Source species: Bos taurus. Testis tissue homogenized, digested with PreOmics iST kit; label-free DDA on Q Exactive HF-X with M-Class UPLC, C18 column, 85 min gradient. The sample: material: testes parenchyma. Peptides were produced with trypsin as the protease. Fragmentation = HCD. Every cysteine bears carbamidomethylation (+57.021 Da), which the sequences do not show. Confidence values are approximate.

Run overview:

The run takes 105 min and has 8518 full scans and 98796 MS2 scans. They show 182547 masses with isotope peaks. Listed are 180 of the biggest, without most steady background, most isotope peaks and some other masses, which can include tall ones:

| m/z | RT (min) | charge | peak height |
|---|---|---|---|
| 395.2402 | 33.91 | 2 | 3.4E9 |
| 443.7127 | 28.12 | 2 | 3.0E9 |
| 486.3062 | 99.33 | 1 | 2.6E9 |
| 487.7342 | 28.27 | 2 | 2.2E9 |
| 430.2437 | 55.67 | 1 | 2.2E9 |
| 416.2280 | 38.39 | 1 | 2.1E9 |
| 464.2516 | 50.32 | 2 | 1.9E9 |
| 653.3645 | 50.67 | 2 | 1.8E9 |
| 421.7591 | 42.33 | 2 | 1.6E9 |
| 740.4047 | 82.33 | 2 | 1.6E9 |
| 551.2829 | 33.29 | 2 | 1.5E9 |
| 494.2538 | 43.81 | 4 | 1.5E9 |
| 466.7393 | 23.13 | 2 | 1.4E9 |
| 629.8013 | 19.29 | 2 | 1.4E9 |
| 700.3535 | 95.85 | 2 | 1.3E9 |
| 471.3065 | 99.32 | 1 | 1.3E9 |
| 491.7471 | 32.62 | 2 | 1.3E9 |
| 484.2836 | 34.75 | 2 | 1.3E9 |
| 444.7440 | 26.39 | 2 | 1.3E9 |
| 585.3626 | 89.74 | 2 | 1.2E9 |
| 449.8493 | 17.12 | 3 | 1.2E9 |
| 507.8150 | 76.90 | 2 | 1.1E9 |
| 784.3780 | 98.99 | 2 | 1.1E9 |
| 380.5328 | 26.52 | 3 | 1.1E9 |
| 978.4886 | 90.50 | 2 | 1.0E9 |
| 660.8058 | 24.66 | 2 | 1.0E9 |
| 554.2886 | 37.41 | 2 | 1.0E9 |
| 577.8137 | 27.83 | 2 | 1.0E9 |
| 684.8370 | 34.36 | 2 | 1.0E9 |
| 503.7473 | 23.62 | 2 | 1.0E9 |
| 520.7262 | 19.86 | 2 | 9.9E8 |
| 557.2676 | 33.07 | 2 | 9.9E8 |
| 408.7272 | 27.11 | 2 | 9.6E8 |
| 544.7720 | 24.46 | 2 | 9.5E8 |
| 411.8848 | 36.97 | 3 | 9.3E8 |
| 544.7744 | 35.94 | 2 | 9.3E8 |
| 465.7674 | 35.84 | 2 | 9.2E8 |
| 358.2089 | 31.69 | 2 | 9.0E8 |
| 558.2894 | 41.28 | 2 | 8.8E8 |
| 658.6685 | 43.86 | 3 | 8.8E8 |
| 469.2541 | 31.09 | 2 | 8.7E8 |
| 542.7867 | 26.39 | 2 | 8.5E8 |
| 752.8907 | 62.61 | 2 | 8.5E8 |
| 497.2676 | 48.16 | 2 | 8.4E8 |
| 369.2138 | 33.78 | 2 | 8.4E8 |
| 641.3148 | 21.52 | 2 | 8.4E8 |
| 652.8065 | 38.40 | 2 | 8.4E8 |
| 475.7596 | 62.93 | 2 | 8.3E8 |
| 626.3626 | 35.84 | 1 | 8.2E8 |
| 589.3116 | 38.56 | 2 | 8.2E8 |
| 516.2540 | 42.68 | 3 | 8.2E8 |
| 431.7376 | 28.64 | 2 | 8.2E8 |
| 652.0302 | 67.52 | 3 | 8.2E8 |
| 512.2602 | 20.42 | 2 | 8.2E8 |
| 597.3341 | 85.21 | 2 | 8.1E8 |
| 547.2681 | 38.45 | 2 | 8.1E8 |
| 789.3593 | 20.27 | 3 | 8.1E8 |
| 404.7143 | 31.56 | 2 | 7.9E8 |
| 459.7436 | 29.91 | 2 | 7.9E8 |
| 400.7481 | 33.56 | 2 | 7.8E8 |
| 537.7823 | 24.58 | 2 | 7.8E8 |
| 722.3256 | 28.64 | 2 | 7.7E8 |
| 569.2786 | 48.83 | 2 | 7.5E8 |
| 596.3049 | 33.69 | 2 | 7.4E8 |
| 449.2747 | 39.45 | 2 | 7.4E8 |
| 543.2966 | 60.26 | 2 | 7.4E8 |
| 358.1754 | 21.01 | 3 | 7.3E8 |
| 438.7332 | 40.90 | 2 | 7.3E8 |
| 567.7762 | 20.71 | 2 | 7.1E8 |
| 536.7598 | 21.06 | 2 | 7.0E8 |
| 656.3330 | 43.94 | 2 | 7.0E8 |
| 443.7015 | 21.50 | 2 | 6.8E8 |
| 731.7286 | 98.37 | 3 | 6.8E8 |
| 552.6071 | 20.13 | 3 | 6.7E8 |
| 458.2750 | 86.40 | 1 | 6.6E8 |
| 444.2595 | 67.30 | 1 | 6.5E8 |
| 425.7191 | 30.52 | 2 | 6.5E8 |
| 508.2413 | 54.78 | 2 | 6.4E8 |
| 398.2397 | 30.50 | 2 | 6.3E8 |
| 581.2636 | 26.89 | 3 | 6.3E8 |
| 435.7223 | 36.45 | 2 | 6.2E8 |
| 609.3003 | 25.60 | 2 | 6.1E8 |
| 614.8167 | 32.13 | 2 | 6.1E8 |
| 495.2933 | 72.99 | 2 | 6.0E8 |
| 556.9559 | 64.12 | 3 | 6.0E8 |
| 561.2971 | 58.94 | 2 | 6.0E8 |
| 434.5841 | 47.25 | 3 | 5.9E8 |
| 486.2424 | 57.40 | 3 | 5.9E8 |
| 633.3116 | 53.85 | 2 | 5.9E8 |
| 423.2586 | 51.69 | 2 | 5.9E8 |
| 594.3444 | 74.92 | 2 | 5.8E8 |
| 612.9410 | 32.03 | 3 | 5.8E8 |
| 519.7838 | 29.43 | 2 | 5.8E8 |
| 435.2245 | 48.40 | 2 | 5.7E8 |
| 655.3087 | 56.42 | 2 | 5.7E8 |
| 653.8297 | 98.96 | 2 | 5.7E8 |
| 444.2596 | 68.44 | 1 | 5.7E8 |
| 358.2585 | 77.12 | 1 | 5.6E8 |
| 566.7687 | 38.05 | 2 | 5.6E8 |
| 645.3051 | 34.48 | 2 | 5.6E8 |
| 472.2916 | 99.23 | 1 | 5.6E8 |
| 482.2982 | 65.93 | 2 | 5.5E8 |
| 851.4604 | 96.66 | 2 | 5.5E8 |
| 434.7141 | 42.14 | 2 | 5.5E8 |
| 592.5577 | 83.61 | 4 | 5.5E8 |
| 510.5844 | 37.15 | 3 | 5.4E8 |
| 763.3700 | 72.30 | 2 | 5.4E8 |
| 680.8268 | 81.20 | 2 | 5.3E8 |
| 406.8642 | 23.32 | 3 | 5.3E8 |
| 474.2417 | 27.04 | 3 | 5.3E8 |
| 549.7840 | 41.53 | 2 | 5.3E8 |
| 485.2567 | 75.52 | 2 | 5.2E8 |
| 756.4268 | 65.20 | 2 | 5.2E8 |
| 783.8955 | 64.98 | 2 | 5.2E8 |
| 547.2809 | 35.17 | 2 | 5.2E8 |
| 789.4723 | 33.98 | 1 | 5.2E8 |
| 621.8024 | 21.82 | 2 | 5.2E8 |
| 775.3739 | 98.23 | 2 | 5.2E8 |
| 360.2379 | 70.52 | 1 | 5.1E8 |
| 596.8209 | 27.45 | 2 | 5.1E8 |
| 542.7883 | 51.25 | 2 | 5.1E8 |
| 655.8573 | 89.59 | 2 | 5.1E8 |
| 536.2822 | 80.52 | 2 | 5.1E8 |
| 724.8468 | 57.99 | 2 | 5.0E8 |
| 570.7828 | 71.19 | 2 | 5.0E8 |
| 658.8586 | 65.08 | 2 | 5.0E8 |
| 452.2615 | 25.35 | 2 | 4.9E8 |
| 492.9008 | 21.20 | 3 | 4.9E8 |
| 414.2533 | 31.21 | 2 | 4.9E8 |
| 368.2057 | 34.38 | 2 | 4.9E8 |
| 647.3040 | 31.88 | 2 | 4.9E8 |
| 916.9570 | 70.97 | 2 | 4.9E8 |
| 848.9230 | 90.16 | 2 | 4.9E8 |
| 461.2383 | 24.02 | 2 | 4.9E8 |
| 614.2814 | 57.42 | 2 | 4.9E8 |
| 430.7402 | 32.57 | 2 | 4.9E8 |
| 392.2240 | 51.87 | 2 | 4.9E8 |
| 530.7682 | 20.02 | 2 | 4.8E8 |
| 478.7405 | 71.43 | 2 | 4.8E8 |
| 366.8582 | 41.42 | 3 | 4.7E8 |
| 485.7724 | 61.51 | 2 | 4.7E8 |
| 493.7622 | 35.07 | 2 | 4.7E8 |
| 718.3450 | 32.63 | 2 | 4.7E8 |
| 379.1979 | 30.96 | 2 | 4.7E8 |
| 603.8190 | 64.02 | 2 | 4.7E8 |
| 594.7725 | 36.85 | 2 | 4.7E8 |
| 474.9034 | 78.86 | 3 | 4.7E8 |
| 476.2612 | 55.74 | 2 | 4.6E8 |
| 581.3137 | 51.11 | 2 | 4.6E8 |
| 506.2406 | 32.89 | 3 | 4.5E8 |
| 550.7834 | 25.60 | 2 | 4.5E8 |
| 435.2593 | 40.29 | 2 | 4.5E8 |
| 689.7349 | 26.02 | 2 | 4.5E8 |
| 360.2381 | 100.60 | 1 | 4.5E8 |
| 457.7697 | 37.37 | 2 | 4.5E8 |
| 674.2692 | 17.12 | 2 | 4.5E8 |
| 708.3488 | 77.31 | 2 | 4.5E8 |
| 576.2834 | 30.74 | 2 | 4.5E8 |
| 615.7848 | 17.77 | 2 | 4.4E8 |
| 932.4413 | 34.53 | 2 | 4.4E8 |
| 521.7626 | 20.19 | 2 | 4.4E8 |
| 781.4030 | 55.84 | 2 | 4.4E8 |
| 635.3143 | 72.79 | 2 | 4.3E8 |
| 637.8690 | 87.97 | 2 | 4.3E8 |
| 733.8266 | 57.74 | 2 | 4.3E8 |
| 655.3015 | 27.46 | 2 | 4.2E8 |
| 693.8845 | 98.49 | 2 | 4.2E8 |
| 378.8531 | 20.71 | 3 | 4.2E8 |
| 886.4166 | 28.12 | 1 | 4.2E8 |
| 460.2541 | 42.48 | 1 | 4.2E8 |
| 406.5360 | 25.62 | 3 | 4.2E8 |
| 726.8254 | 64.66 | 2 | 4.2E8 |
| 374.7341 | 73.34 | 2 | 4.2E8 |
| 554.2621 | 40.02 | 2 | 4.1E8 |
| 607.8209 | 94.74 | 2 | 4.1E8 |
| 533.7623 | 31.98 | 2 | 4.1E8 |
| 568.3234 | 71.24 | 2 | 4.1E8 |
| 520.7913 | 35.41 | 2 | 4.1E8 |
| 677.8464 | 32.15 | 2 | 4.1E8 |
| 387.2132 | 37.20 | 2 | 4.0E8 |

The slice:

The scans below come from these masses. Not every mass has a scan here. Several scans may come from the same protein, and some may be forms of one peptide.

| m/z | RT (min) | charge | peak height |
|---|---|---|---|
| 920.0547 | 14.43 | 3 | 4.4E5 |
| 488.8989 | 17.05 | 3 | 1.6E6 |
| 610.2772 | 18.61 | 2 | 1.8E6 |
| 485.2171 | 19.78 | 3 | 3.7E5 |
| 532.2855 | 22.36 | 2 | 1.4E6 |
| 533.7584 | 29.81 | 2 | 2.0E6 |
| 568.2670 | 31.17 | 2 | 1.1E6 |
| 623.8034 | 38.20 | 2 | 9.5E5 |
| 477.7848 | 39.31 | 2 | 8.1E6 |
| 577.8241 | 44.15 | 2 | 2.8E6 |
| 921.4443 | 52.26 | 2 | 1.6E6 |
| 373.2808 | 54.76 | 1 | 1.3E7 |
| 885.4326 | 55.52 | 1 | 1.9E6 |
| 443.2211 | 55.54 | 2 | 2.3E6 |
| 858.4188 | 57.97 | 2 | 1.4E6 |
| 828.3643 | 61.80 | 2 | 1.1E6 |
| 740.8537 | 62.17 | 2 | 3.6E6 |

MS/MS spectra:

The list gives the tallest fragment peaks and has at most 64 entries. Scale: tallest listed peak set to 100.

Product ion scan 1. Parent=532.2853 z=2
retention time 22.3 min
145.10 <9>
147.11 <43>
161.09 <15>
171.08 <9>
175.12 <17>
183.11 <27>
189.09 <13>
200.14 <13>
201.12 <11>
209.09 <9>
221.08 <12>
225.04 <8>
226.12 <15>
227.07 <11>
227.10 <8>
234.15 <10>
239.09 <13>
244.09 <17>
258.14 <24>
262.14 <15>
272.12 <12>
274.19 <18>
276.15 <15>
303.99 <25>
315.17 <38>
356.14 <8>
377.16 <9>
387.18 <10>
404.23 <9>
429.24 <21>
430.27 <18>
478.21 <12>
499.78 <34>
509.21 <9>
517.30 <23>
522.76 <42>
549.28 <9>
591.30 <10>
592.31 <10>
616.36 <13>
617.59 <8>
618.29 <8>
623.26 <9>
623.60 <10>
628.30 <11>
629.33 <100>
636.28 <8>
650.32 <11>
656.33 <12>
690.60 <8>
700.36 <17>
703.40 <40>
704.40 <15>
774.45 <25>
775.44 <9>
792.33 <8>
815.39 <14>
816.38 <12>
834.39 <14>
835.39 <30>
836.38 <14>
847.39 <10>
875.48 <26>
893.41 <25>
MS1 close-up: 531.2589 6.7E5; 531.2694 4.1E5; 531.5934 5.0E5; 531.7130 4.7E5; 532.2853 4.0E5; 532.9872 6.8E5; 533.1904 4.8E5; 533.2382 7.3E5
Possible identities:
1. TSTASVSPVSK (99%)
Fragment annotation: 147.11 y1; 161.09 a2; 171.08 b2-H2O; 189.09 b2; 234.15 y2; 258.14 int ASV; 262.14 a3; 272.12 b3-H2O; 429.24 y9-H2O²⁺; 430.27 y4; 517.30 y5; 616.36 y6; 703.40 y7; 774.45 y8; 875.48 y9

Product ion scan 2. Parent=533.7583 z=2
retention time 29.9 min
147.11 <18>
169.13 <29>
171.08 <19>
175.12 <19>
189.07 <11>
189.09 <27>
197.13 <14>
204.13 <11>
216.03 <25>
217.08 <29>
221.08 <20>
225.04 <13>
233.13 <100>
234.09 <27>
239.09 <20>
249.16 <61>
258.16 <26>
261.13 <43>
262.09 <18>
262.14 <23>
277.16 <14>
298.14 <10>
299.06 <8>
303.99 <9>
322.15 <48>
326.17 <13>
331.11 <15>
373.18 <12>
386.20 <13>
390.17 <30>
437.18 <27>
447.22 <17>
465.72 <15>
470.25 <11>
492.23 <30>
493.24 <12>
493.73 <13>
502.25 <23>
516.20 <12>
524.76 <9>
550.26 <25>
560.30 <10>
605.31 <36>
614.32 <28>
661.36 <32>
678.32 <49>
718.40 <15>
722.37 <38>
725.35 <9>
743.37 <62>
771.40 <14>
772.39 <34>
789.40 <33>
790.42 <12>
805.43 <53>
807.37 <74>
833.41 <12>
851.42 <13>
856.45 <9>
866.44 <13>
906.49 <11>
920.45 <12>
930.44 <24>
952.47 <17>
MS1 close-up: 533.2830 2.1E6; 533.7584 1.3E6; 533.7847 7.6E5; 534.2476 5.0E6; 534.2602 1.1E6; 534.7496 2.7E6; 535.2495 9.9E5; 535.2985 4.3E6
Possible identities:
1. CTSIITEDK (99%)
Fragment annotation: 147.11 y1; 234.09 a2; 262.09 b2; 262.14 y2; 331.11 b3-H2O; 492.23 y4; 524.76 prec-H2O²⁺; 605.31 y5; 718.40 y6; 805.43 y7; 906.49 y8

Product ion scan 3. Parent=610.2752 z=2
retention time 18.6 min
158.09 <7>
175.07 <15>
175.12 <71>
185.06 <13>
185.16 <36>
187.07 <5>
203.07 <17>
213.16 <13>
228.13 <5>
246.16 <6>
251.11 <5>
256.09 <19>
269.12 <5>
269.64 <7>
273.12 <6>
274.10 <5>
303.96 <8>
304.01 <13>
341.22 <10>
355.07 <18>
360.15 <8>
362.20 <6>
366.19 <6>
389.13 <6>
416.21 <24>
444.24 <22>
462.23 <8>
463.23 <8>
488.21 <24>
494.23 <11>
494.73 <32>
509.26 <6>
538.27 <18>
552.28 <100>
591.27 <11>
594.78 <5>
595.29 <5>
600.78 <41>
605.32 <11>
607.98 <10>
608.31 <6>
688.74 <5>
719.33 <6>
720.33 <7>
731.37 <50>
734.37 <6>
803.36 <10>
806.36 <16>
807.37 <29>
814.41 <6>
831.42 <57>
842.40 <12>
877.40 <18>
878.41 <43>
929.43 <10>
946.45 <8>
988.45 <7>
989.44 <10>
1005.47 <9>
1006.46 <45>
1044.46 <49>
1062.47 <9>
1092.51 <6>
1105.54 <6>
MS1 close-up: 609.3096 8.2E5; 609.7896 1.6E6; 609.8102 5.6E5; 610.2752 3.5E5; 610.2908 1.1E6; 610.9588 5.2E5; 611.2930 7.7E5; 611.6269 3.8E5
Possible identities:
1. DSADPEGSVSQK (99%)
Fragment annotation: 175.07 a2; 185.06 b2-H2O; 203.07 b2; 256.09 b3-H2O; 274.10 b3; 362.20 y3; 389.13 b4; 416.21 y8²⁺; 444.24 y4-NH3; 605.32 y6; 734.37 y7; 814.41 y8-NH3; 831.42 y8; 929.43 y9-NH3; 946.45 y9

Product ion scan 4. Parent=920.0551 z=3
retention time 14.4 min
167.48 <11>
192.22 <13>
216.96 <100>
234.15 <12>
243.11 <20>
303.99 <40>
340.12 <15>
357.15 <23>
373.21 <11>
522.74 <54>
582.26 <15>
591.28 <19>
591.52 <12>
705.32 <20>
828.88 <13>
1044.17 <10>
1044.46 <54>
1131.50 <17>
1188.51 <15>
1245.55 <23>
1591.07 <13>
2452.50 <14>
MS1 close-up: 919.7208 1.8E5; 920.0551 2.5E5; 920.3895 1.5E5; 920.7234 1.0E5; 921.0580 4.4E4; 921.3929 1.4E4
Possible identities:
1. QNNPQSGGNSN[Deamidated]GNNQGGSPNQNNDQSK via the M+1 peak (55%)
2. QNNPQSGGN[Deamidated]SNGNNQGGSPNQNNDQSK via the M+1 peak (10%)
3. QNNPQSGGNSNGNN[Deamidated]QGGSPNQNNDQSK via the M+1 peak (10%)
4. QNNPQSGGNSNGN[Deamidated]NQGGSPNQNNDQSK via the M+1 peak (10%)
Fragment annotation, taking the likeliest candidate: 234.15 y2; 243.11 b2; 340.12 b3-NH3; 357.15 b3; 522.74 y9²⁺; 582.26 b5; 591.28 y5; 705.32 y6; 1044.46 y9; 1131.50 y10; 1188.51 y11; 1245.55 y12

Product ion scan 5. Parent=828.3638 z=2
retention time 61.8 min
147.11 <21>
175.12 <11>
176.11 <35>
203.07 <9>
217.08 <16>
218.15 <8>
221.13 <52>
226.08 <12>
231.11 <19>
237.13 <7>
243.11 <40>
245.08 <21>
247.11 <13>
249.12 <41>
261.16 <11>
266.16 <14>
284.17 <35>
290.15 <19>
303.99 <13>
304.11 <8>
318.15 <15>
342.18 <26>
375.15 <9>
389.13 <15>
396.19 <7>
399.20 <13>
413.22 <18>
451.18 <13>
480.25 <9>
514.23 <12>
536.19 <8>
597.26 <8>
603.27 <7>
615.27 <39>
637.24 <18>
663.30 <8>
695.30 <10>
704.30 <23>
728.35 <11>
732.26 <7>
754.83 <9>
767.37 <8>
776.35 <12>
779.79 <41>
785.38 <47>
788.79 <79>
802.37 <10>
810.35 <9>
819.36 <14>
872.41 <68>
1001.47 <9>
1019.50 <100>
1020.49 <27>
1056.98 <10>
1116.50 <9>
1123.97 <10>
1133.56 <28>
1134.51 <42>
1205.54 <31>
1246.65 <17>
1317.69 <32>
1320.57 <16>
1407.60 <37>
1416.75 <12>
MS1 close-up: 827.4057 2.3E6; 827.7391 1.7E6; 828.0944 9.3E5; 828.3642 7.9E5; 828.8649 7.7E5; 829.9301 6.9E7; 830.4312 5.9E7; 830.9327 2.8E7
Possible identities:
1. FTSDADFSGITDDHK (99%)
Fragment annotation: 147.11 y1; 203.07 int SD; 217.08 int TD; 221.13 a2; 231.11 b2-H2O; 249.12 b2; 266.16 y2-H2O; 284.17 y2; 304.11 int TSD; 318.15 b3-H2O; 375.15 int TSDA; 389.13 int SDAD; 399.20 y3; 451.18 b4; 514.23 y4; 597.26 y5-H2O; 603.27 y11²⁺; 615.27 y5; 637.24 b6; 695.30 y13-H2O²⁺; 704.30 y13²⁺; 728.35 y6; 754.83 y14²⁺; 767.37 y7-H2O; 785.38 y7; 819.36 prec-H2O²⁺; 872.41 y8; 1001.47 y9-H2O; 1116.50 y10-H2O; 1134.51 y10; 1205.54 y11; 1320.57 y12; 1407.60 y13

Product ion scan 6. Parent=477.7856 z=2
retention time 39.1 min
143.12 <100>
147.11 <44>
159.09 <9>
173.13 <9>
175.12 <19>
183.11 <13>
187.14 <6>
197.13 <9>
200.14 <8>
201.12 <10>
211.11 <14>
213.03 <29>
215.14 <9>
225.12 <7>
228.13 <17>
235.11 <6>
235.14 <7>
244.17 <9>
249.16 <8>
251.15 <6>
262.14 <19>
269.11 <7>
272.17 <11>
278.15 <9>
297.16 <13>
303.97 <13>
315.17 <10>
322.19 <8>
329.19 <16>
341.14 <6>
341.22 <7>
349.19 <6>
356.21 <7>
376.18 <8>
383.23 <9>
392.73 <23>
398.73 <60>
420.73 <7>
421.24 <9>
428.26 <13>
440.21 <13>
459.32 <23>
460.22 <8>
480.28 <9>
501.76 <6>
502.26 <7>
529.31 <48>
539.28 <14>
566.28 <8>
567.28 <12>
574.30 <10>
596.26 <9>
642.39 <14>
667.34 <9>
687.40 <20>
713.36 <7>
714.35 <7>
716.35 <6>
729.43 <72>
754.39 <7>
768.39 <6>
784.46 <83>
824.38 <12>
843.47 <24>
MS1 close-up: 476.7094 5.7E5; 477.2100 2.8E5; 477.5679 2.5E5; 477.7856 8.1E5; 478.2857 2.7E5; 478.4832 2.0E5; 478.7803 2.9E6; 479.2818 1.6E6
Possible identities: none found
Some peaks fit a peptide that may have been co-isolated: LNSLTVGPR/2 at m/z 478.78, with 175.12 y1; 228.13 b2; 272.17 y2; 315.17 b3; 329.19 y3; 428.26 y4; 529.31 y5; 642.39 y6; 729.43 y7; 843.47 y8

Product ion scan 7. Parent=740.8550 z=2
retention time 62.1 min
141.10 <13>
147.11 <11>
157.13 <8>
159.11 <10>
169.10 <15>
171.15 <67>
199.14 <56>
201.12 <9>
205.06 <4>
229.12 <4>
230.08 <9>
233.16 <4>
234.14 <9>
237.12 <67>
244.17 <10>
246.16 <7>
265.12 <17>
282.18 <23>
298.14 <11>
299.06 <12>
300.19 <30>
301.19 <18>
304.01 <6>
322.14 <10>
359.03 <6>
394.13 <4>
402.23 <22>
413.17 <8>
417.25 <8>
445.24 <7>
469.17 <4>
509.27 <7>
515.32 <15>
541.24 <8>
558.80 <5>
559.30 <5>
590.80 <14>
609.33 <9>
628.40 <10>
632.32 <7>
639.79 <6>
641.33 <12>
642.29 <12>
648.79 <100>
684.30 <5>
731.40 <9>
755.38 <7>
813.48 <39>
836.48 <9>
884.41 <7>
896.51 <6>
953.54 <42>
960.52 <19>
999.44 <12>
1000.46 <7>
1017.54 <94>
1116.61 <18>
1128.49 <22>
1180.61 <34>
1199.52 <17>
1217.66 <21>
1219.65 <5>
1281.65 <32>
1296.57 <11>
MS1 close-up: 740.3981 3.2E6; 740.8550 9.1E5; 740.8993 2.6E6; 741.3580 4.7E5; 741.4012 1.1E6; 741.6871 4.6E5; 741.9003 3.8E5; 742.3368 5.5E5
Possible identities:
1. LAPAEDELTCFSK (99%)
Fragment annotation: 147.11 y1; 157.13 a2; 234.14 y2; 282.18 b3; 298.14 int PAE; 413.17 int PAED; 541.24 y4; 639.79 y11-H2O²⁺; 642.29 y5; 648.79 y11²⁺; 684.30 y12²⁺; 755.38 y6; 884.41 y7; 999.44 y8; 1128.49 y9; 1199.52 y10; 1296.57 y11
Probably co-isolated: VVTYGM[Oxidation]ANLLTGPK/2 at m/z 740.40, with 199.14 b2; 244.17 y2; 300.19 b3; 301.19 y3; 402.23 y4; 515.32 y5; 628.40 y6; 813.48 y8; 960.52 y9; 1017.54 y10; 1180.61 y11; 1281.65 y12

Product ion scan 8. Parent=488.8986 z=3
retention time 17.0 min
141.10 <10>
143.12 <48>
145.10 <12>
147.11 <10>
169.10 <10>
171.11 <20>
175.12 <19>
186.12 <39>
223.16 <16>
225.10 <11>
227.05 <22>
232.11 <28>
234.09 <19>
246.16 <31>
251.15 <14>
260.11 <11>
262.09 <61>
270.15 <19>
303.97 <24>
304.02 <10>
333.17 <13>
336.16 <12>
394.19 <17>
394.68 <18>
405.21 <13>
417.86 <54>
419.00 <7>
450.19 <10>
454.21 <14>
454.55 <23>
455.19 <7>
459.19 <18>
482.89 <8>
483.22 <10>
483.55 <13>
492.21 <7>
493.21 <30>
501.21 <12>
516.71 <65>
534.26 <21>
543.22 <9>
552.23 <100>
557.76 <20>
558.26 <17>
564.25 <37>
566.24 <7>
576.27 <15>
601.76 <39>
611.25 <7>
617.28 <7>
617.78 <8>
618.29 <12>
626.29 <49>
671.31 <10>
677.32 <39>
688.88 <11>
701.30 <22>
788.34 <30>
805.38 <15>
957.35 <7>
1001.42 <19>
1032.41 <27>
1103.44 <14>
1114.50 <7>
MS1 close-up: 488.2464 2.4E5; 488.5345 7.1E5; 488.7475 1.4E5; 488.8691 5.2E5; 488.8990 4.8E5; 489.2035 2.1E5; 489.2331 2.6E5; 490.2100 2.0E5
Possible identities:
1. NVHIENSHETER (75%)
Fragment annotation: 175.12 y1; 186.12 a2; 333.17 b3-H2O; 336.16 y5²⁺; 405.21 y3; 417.86 y10³⁺; 455.19 int SHET; 482.89 prec-H2O³⁺; 483.22 prec-NH3³⁺; 483.55 prec-NH3³⁺+i; 492.21 y8-H2O²⁺; 501.21 y8²⁺; 534.26 y4; 557.76 y9²⁺; 576.27 b5-NH3; 617.28 y10-H2O²⁺; 617.78 y10-NH3²⁺; 626.29 y10²⁺; 671.31 y5; 1001.42 y8; 1114.50 y9

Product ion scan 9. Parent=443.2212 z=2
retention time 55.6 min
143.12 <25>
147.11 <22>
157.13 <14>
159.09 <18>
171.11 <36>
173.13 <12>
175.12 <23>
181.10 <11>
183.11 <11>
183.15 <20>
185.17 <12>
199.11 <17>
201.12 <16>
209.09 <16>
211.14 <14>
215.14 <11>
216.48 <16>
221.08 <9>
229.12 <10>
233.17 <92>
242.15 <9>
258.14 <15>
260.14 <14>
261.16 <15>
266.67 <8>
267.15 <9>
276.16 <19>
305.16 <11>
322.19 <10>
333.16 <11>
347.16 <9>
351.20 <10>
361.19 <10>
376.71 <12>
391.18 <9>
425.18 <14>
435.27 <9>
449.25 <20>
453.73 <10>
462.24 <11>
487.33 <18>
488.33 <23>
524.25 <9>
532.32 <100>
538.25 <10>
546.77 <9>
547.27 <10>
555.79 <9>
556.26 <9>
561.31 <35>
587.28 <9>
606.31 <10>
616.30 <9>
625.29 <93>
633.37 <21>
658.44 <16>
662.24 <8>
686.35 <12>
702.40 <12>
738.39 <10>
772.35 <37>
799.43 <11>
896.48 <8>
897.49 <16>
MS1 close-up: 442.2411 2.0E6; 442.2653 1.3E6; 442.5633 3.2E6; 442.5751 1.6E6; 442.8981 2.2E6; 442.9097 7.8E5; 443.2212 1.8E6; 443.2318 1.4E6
Possible identities:
1. IFSFDEK (99%)
Fragment annotation: 147.11 y1; 233.17 a2; 258.14 y2-H2O; 261.16 b2; 276.16 y2; 391.18 y3; 538.25 y4; 772.35 y6

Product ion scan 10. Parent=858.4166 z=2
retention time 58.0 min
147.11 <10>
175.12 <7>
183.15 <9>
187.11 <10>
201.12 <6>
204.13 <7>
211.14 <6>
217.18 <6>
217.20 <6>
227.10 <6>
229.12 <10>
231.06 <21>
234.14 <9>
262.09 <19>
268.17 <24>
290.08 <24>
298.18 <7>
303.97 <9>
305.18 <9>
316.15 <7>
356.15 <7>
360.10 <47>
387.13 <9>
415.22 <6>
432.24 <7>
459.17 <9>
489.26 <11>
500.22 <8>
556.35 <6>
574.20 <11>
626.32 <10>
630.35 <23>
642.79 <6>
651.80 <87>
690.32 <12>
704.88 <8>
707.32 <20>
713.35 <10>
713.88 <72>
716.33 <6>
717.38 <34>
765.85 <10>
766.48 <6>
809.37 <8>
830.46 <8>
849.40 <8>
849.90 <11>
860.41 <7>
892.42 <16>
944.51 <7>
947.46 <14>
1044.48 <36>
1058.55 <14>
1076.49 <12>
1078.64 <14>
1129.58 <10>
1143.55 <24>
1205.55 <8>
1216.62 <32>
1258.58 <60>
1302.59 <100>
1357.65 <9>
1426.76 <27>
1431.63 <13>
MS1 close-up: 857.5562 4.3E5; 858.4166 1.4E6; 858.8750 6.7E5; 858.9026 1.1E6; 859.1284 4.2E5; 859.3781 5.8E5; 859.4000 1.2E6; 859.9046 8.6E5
Possible identities:
1. CEPLSANNISPDLASK (99%)
Fragment annotation: 147.11 y1; 234.14 y2; 262.09 a2; 290.08 b2; 298.18 int PLS; 305.18 y3; 387.13 b3; 500.22 b4; 630.35 y6; 704.88 y14-H2O²⁺; 713.88 y14²⁺; 717.38 y7; 830.46 y8; 849.40 prec-H2O²⁺; 849.90 prec-NH3²⁺; 944.51 y9; 1058.55 y10; 1129.58 y11; 1216.62 y12; 1426.76 y14

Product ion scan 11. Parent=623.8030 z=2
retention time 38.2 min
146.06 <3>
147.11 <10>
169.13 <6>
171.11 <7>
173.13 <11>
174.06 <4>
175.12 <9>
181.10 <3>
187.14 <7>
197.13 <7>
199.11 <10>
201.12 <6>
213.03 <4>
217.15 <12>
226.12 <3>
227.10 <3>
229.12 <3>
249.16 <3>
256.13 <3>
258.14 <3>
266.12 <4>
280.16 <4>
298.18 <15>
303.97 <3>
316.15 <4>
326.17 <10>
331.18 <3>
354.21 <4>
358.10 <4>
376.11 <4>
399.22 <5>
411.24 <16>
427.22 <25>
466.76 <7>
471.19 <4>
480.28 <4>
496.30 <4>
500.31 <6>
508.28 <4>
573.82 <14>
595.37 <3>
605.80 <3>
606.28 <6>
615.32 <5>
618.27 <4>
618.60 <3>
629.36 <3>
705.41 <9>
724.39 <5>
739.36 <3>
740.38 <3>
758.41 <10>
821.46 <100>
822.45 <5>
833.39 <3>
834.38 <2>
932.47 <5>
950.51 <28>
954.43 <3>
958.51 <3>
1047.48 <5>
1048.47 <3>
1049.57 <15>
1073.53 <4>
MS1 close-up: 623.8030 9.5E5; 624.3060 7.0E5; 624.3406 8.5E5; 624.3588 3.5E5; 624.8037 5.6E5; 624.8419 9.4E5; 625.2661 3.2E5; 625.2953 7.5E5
Possible identities:
1. [Acetyl]-MDSIEEPQKK (90%)
Fragment annotation: 146.06 a1; 147.11 y1; 174.06 b1; 358.10 b3-H2O; 376.11 b3; 471.19 b4-H2O; 500.31 y4; 629.36 y5; 740.38 y6-H2O; 758.41 y6; 958.51 y8; 1073.53 y9

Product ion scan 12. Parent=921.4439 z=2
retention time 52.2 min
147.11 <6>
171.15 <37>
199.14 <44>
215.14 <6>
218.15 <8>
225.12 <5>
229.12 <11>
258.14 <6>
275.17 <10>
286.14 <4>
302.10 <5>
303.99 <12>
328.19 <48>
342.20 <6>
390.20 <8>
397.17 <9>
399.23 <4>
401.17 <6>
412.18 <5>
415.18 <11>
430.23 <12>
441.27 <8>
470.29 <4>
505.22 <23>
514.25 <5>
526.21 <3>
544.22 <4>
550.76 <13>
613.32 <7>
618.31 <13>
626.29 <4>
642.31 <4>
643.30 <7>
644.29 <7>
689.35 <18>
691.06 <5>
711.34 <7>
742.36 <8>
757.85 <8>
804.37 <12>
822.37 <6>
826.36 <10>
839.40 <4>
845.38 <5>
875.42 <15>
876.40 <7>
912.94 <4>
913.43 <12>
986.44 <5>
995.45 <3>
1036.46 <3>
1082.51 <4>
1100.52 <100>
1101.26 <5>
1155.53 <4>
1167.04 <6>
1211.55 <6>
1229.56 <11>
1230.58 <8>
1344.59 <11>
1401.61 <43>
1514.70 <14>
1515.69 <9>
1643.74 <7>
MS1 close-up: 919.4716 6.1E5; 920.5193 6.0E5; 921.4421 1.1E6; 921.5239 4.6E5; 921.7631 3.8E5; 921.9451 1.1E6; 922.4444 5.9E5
Possible identities:
1. VVELGDEPQADAIDDQK (99%)
Fragment annotation: 147.11 y1; 171.15 a2; 199.14 b2; 229.12 int VE; 258.14 y2-NH3; 275.17 y2; 286.14 int LGD; 302.10 int GDE; 328.19 b3; 342.20 int VEL; 390.20 y3; 399.23 int VELG; 412.18 int PQAD; 415.18 int ELGD; 441.27 b4; 505.22 y4; 550.76 y10²⁺; 613.32 b6; 618.31 y5; 689.35 y6; 742.36 b7; 757.85 y14²⁺; 804.37 y7; 822.37 y15²⁺; 875.42 y8; 986.44 y9-NH3; 1082.51 y10-H2O; 1100.52 y10; 1211.55 y11-H2O; 1229.56 y11; 1344.59 y12; 1401.61 y13; 1514.70 y14; 1643.74 y15

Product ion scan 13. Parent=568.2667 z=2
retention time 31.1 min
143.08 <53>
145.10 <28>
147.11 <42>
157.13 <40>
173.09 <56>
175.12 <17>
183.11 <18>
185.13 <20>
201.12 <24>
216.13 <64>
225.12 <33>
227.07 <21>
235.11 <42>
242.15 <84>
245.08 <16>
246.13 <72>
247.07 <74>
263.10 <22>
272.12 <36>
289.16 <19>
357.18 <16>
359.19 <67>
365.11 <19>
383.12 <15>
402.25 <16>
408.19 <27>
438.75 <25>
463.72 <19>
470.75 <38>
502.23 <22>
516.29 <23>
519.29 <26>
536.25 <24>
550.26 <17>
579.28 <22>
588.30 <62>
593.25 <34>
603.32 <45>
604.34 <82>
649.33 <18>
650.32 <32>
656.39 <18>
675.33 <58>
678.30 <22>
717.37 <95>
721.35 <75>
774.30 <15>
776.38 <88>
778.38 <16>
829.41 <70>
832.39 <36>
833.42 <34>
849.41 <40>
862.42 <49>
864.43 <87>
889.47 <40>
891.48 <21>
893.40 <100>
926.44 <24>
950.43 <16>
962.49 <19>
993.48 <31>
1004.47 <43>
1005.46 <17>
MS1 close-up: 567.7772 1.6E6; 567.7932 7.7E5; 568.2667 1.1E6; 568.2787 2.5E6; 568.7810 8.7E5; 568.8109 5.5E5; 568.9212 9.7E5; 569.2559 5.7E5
Possible identities:
1. MDITSPEQSK (99%)
Fragment annotation: 147.11 y1; 216.13 y2-H2O; 247.07 b2; 588.30 y5; 675.33 y6; 776.38 y7; 889.47 y8

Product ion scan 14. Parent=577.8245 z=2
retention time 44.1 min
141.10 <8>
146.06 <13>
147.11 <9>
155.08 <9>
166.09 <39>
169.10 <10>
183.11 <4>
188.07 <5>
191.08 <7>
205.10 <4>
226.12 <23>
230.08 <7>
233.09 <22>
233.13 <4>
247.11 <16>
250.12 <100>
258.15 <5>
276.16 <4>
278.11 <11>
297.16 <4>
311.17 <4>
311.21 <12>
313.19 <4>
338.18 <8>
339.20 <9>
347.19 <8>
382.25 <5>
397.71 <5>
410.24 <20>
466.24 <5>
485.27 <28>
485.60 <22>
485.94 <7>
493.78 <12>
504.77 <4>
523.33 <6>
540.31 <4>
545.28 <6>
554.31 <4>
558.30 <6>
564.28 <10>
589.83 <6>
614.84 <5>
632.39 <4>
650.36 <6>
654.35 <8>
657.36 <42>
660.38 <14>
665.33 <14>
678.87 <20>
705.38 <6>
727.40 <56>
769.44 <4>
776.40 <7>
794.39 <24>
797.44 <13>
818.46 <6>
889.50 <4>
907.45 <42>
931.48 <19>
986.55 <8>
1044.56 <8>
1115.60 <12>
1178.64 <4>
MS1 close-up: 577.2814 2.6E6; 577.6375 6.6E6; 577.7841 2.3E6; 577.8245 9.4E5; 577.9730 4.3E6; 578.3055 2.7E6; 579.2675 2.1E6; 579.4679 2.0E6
Possible identities:
1. PAPALSIETQK (75%)
Fragment annotation: 141.10 a2; 147.11 y1; 169.10 b2; 258.15 y2-NH3; 485.27 y9-NH3²⁺; 493.78 y9²⁺; 705.38 y6; 818.46 y7; 889.50 y8; 986.55 y9

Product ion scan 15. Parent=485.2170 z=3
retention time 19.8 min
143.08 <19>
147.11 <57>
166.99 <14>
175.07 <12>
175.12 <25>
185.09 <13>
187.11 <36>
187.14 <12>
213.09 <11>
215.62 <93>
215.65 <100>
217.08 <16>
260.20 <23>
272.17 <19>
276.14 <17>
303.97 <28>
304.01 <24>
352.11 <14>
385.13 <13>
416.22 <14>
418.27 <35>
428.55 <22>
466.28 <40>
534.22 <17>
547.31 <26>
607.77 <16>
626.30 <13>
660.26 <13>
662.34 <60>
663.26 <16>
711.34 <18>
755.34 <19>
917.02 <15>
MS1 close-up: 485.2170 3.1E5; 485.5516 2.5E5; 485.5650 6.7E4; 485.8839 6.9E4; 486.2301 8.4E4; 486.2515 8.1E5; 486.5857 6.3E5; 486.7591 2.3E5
Possible identities:
1. KM[Oxidation]EEEEDESALK (99%)
Fragment annotation: 147.11 y1; 260.20 y2; 276.14 b2; 418.27 y4; 534.22 b4; 547.31 y5; 662.34 y6; 663.26 b5

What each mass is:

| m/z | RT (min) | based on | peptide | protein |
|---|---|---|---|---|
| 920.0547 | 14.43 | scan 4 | QNNPQSGGNSN[Deamidated]GNNQGGSPNQNNDQSK via the M+1 peak (uncertain) | TMEM123 |
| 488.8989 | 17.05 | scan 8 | NVHIENSHETER (uncertain) | - |
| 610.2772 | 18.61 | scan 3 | DSADPEGSVSQK | TMEM123 |
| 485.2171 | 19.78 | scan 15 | KM[Oxidation]EEEEDESALK | MCM6 |
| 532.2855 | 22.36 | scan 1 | TSTASVSPVSK | TMEM123 |
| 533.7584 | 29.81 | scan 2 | CTSIITEDK | ASAH1 |
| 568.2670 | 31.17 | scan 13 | MDITSPEQSK | CHAMP1 |
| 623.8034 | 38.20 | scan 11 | [Acetyl]-MDSIEEPQKK | ATF7IP |
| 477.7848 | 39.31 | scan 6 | not assigned | - |
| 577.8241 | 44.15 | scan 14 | PAPALSIETQK (uncertain) | CHAMP1, if the peptide is right |
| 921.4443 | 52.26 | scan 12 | VVELGDEPQADAIDDQK | CHAMP1 |
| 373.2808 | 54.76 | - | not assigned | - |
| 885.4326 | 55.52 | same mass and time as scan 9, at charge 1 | IFSFDEK | ATF7IP |
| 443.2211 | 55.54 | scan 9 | IFSFDEK | ATF7IP |
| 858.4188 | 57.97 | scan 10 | CEPLSANNISPDLASK | ATF7IP |
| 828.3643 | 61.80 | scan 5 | FTSDADFSGITDDHK | Endopin 2B (Q5J801) |
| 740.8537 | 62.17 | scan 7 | LAPAEDELTCFSK | ATF7IP |

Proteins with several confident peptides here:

- Scans 1, 3 and 4: 3 peptides of Transmembrane protein 123 (TMEM123, A0A3Q1M582). These scans cover residues 28-39, 114-140 and 186-196 of its 340 residues.
- Scans 7, 9, 10 and 11: 4 peptides of Activating transcription factor 7 interacting protein (ATF7IP, A0A3Q1M7L9). These scans cover residues 1-10, 109-124, 308-314 and 416-428 of its 1252 residues.
- Scans 12 and 13: 2 peptides of Chromosome alignment-maintaining phosphoprotein 1 (CHAMP1, A0AAA9T9D3). These scans cover residues 663-679 and 759-768 of its 900 residues. Scan 14 may belong here too.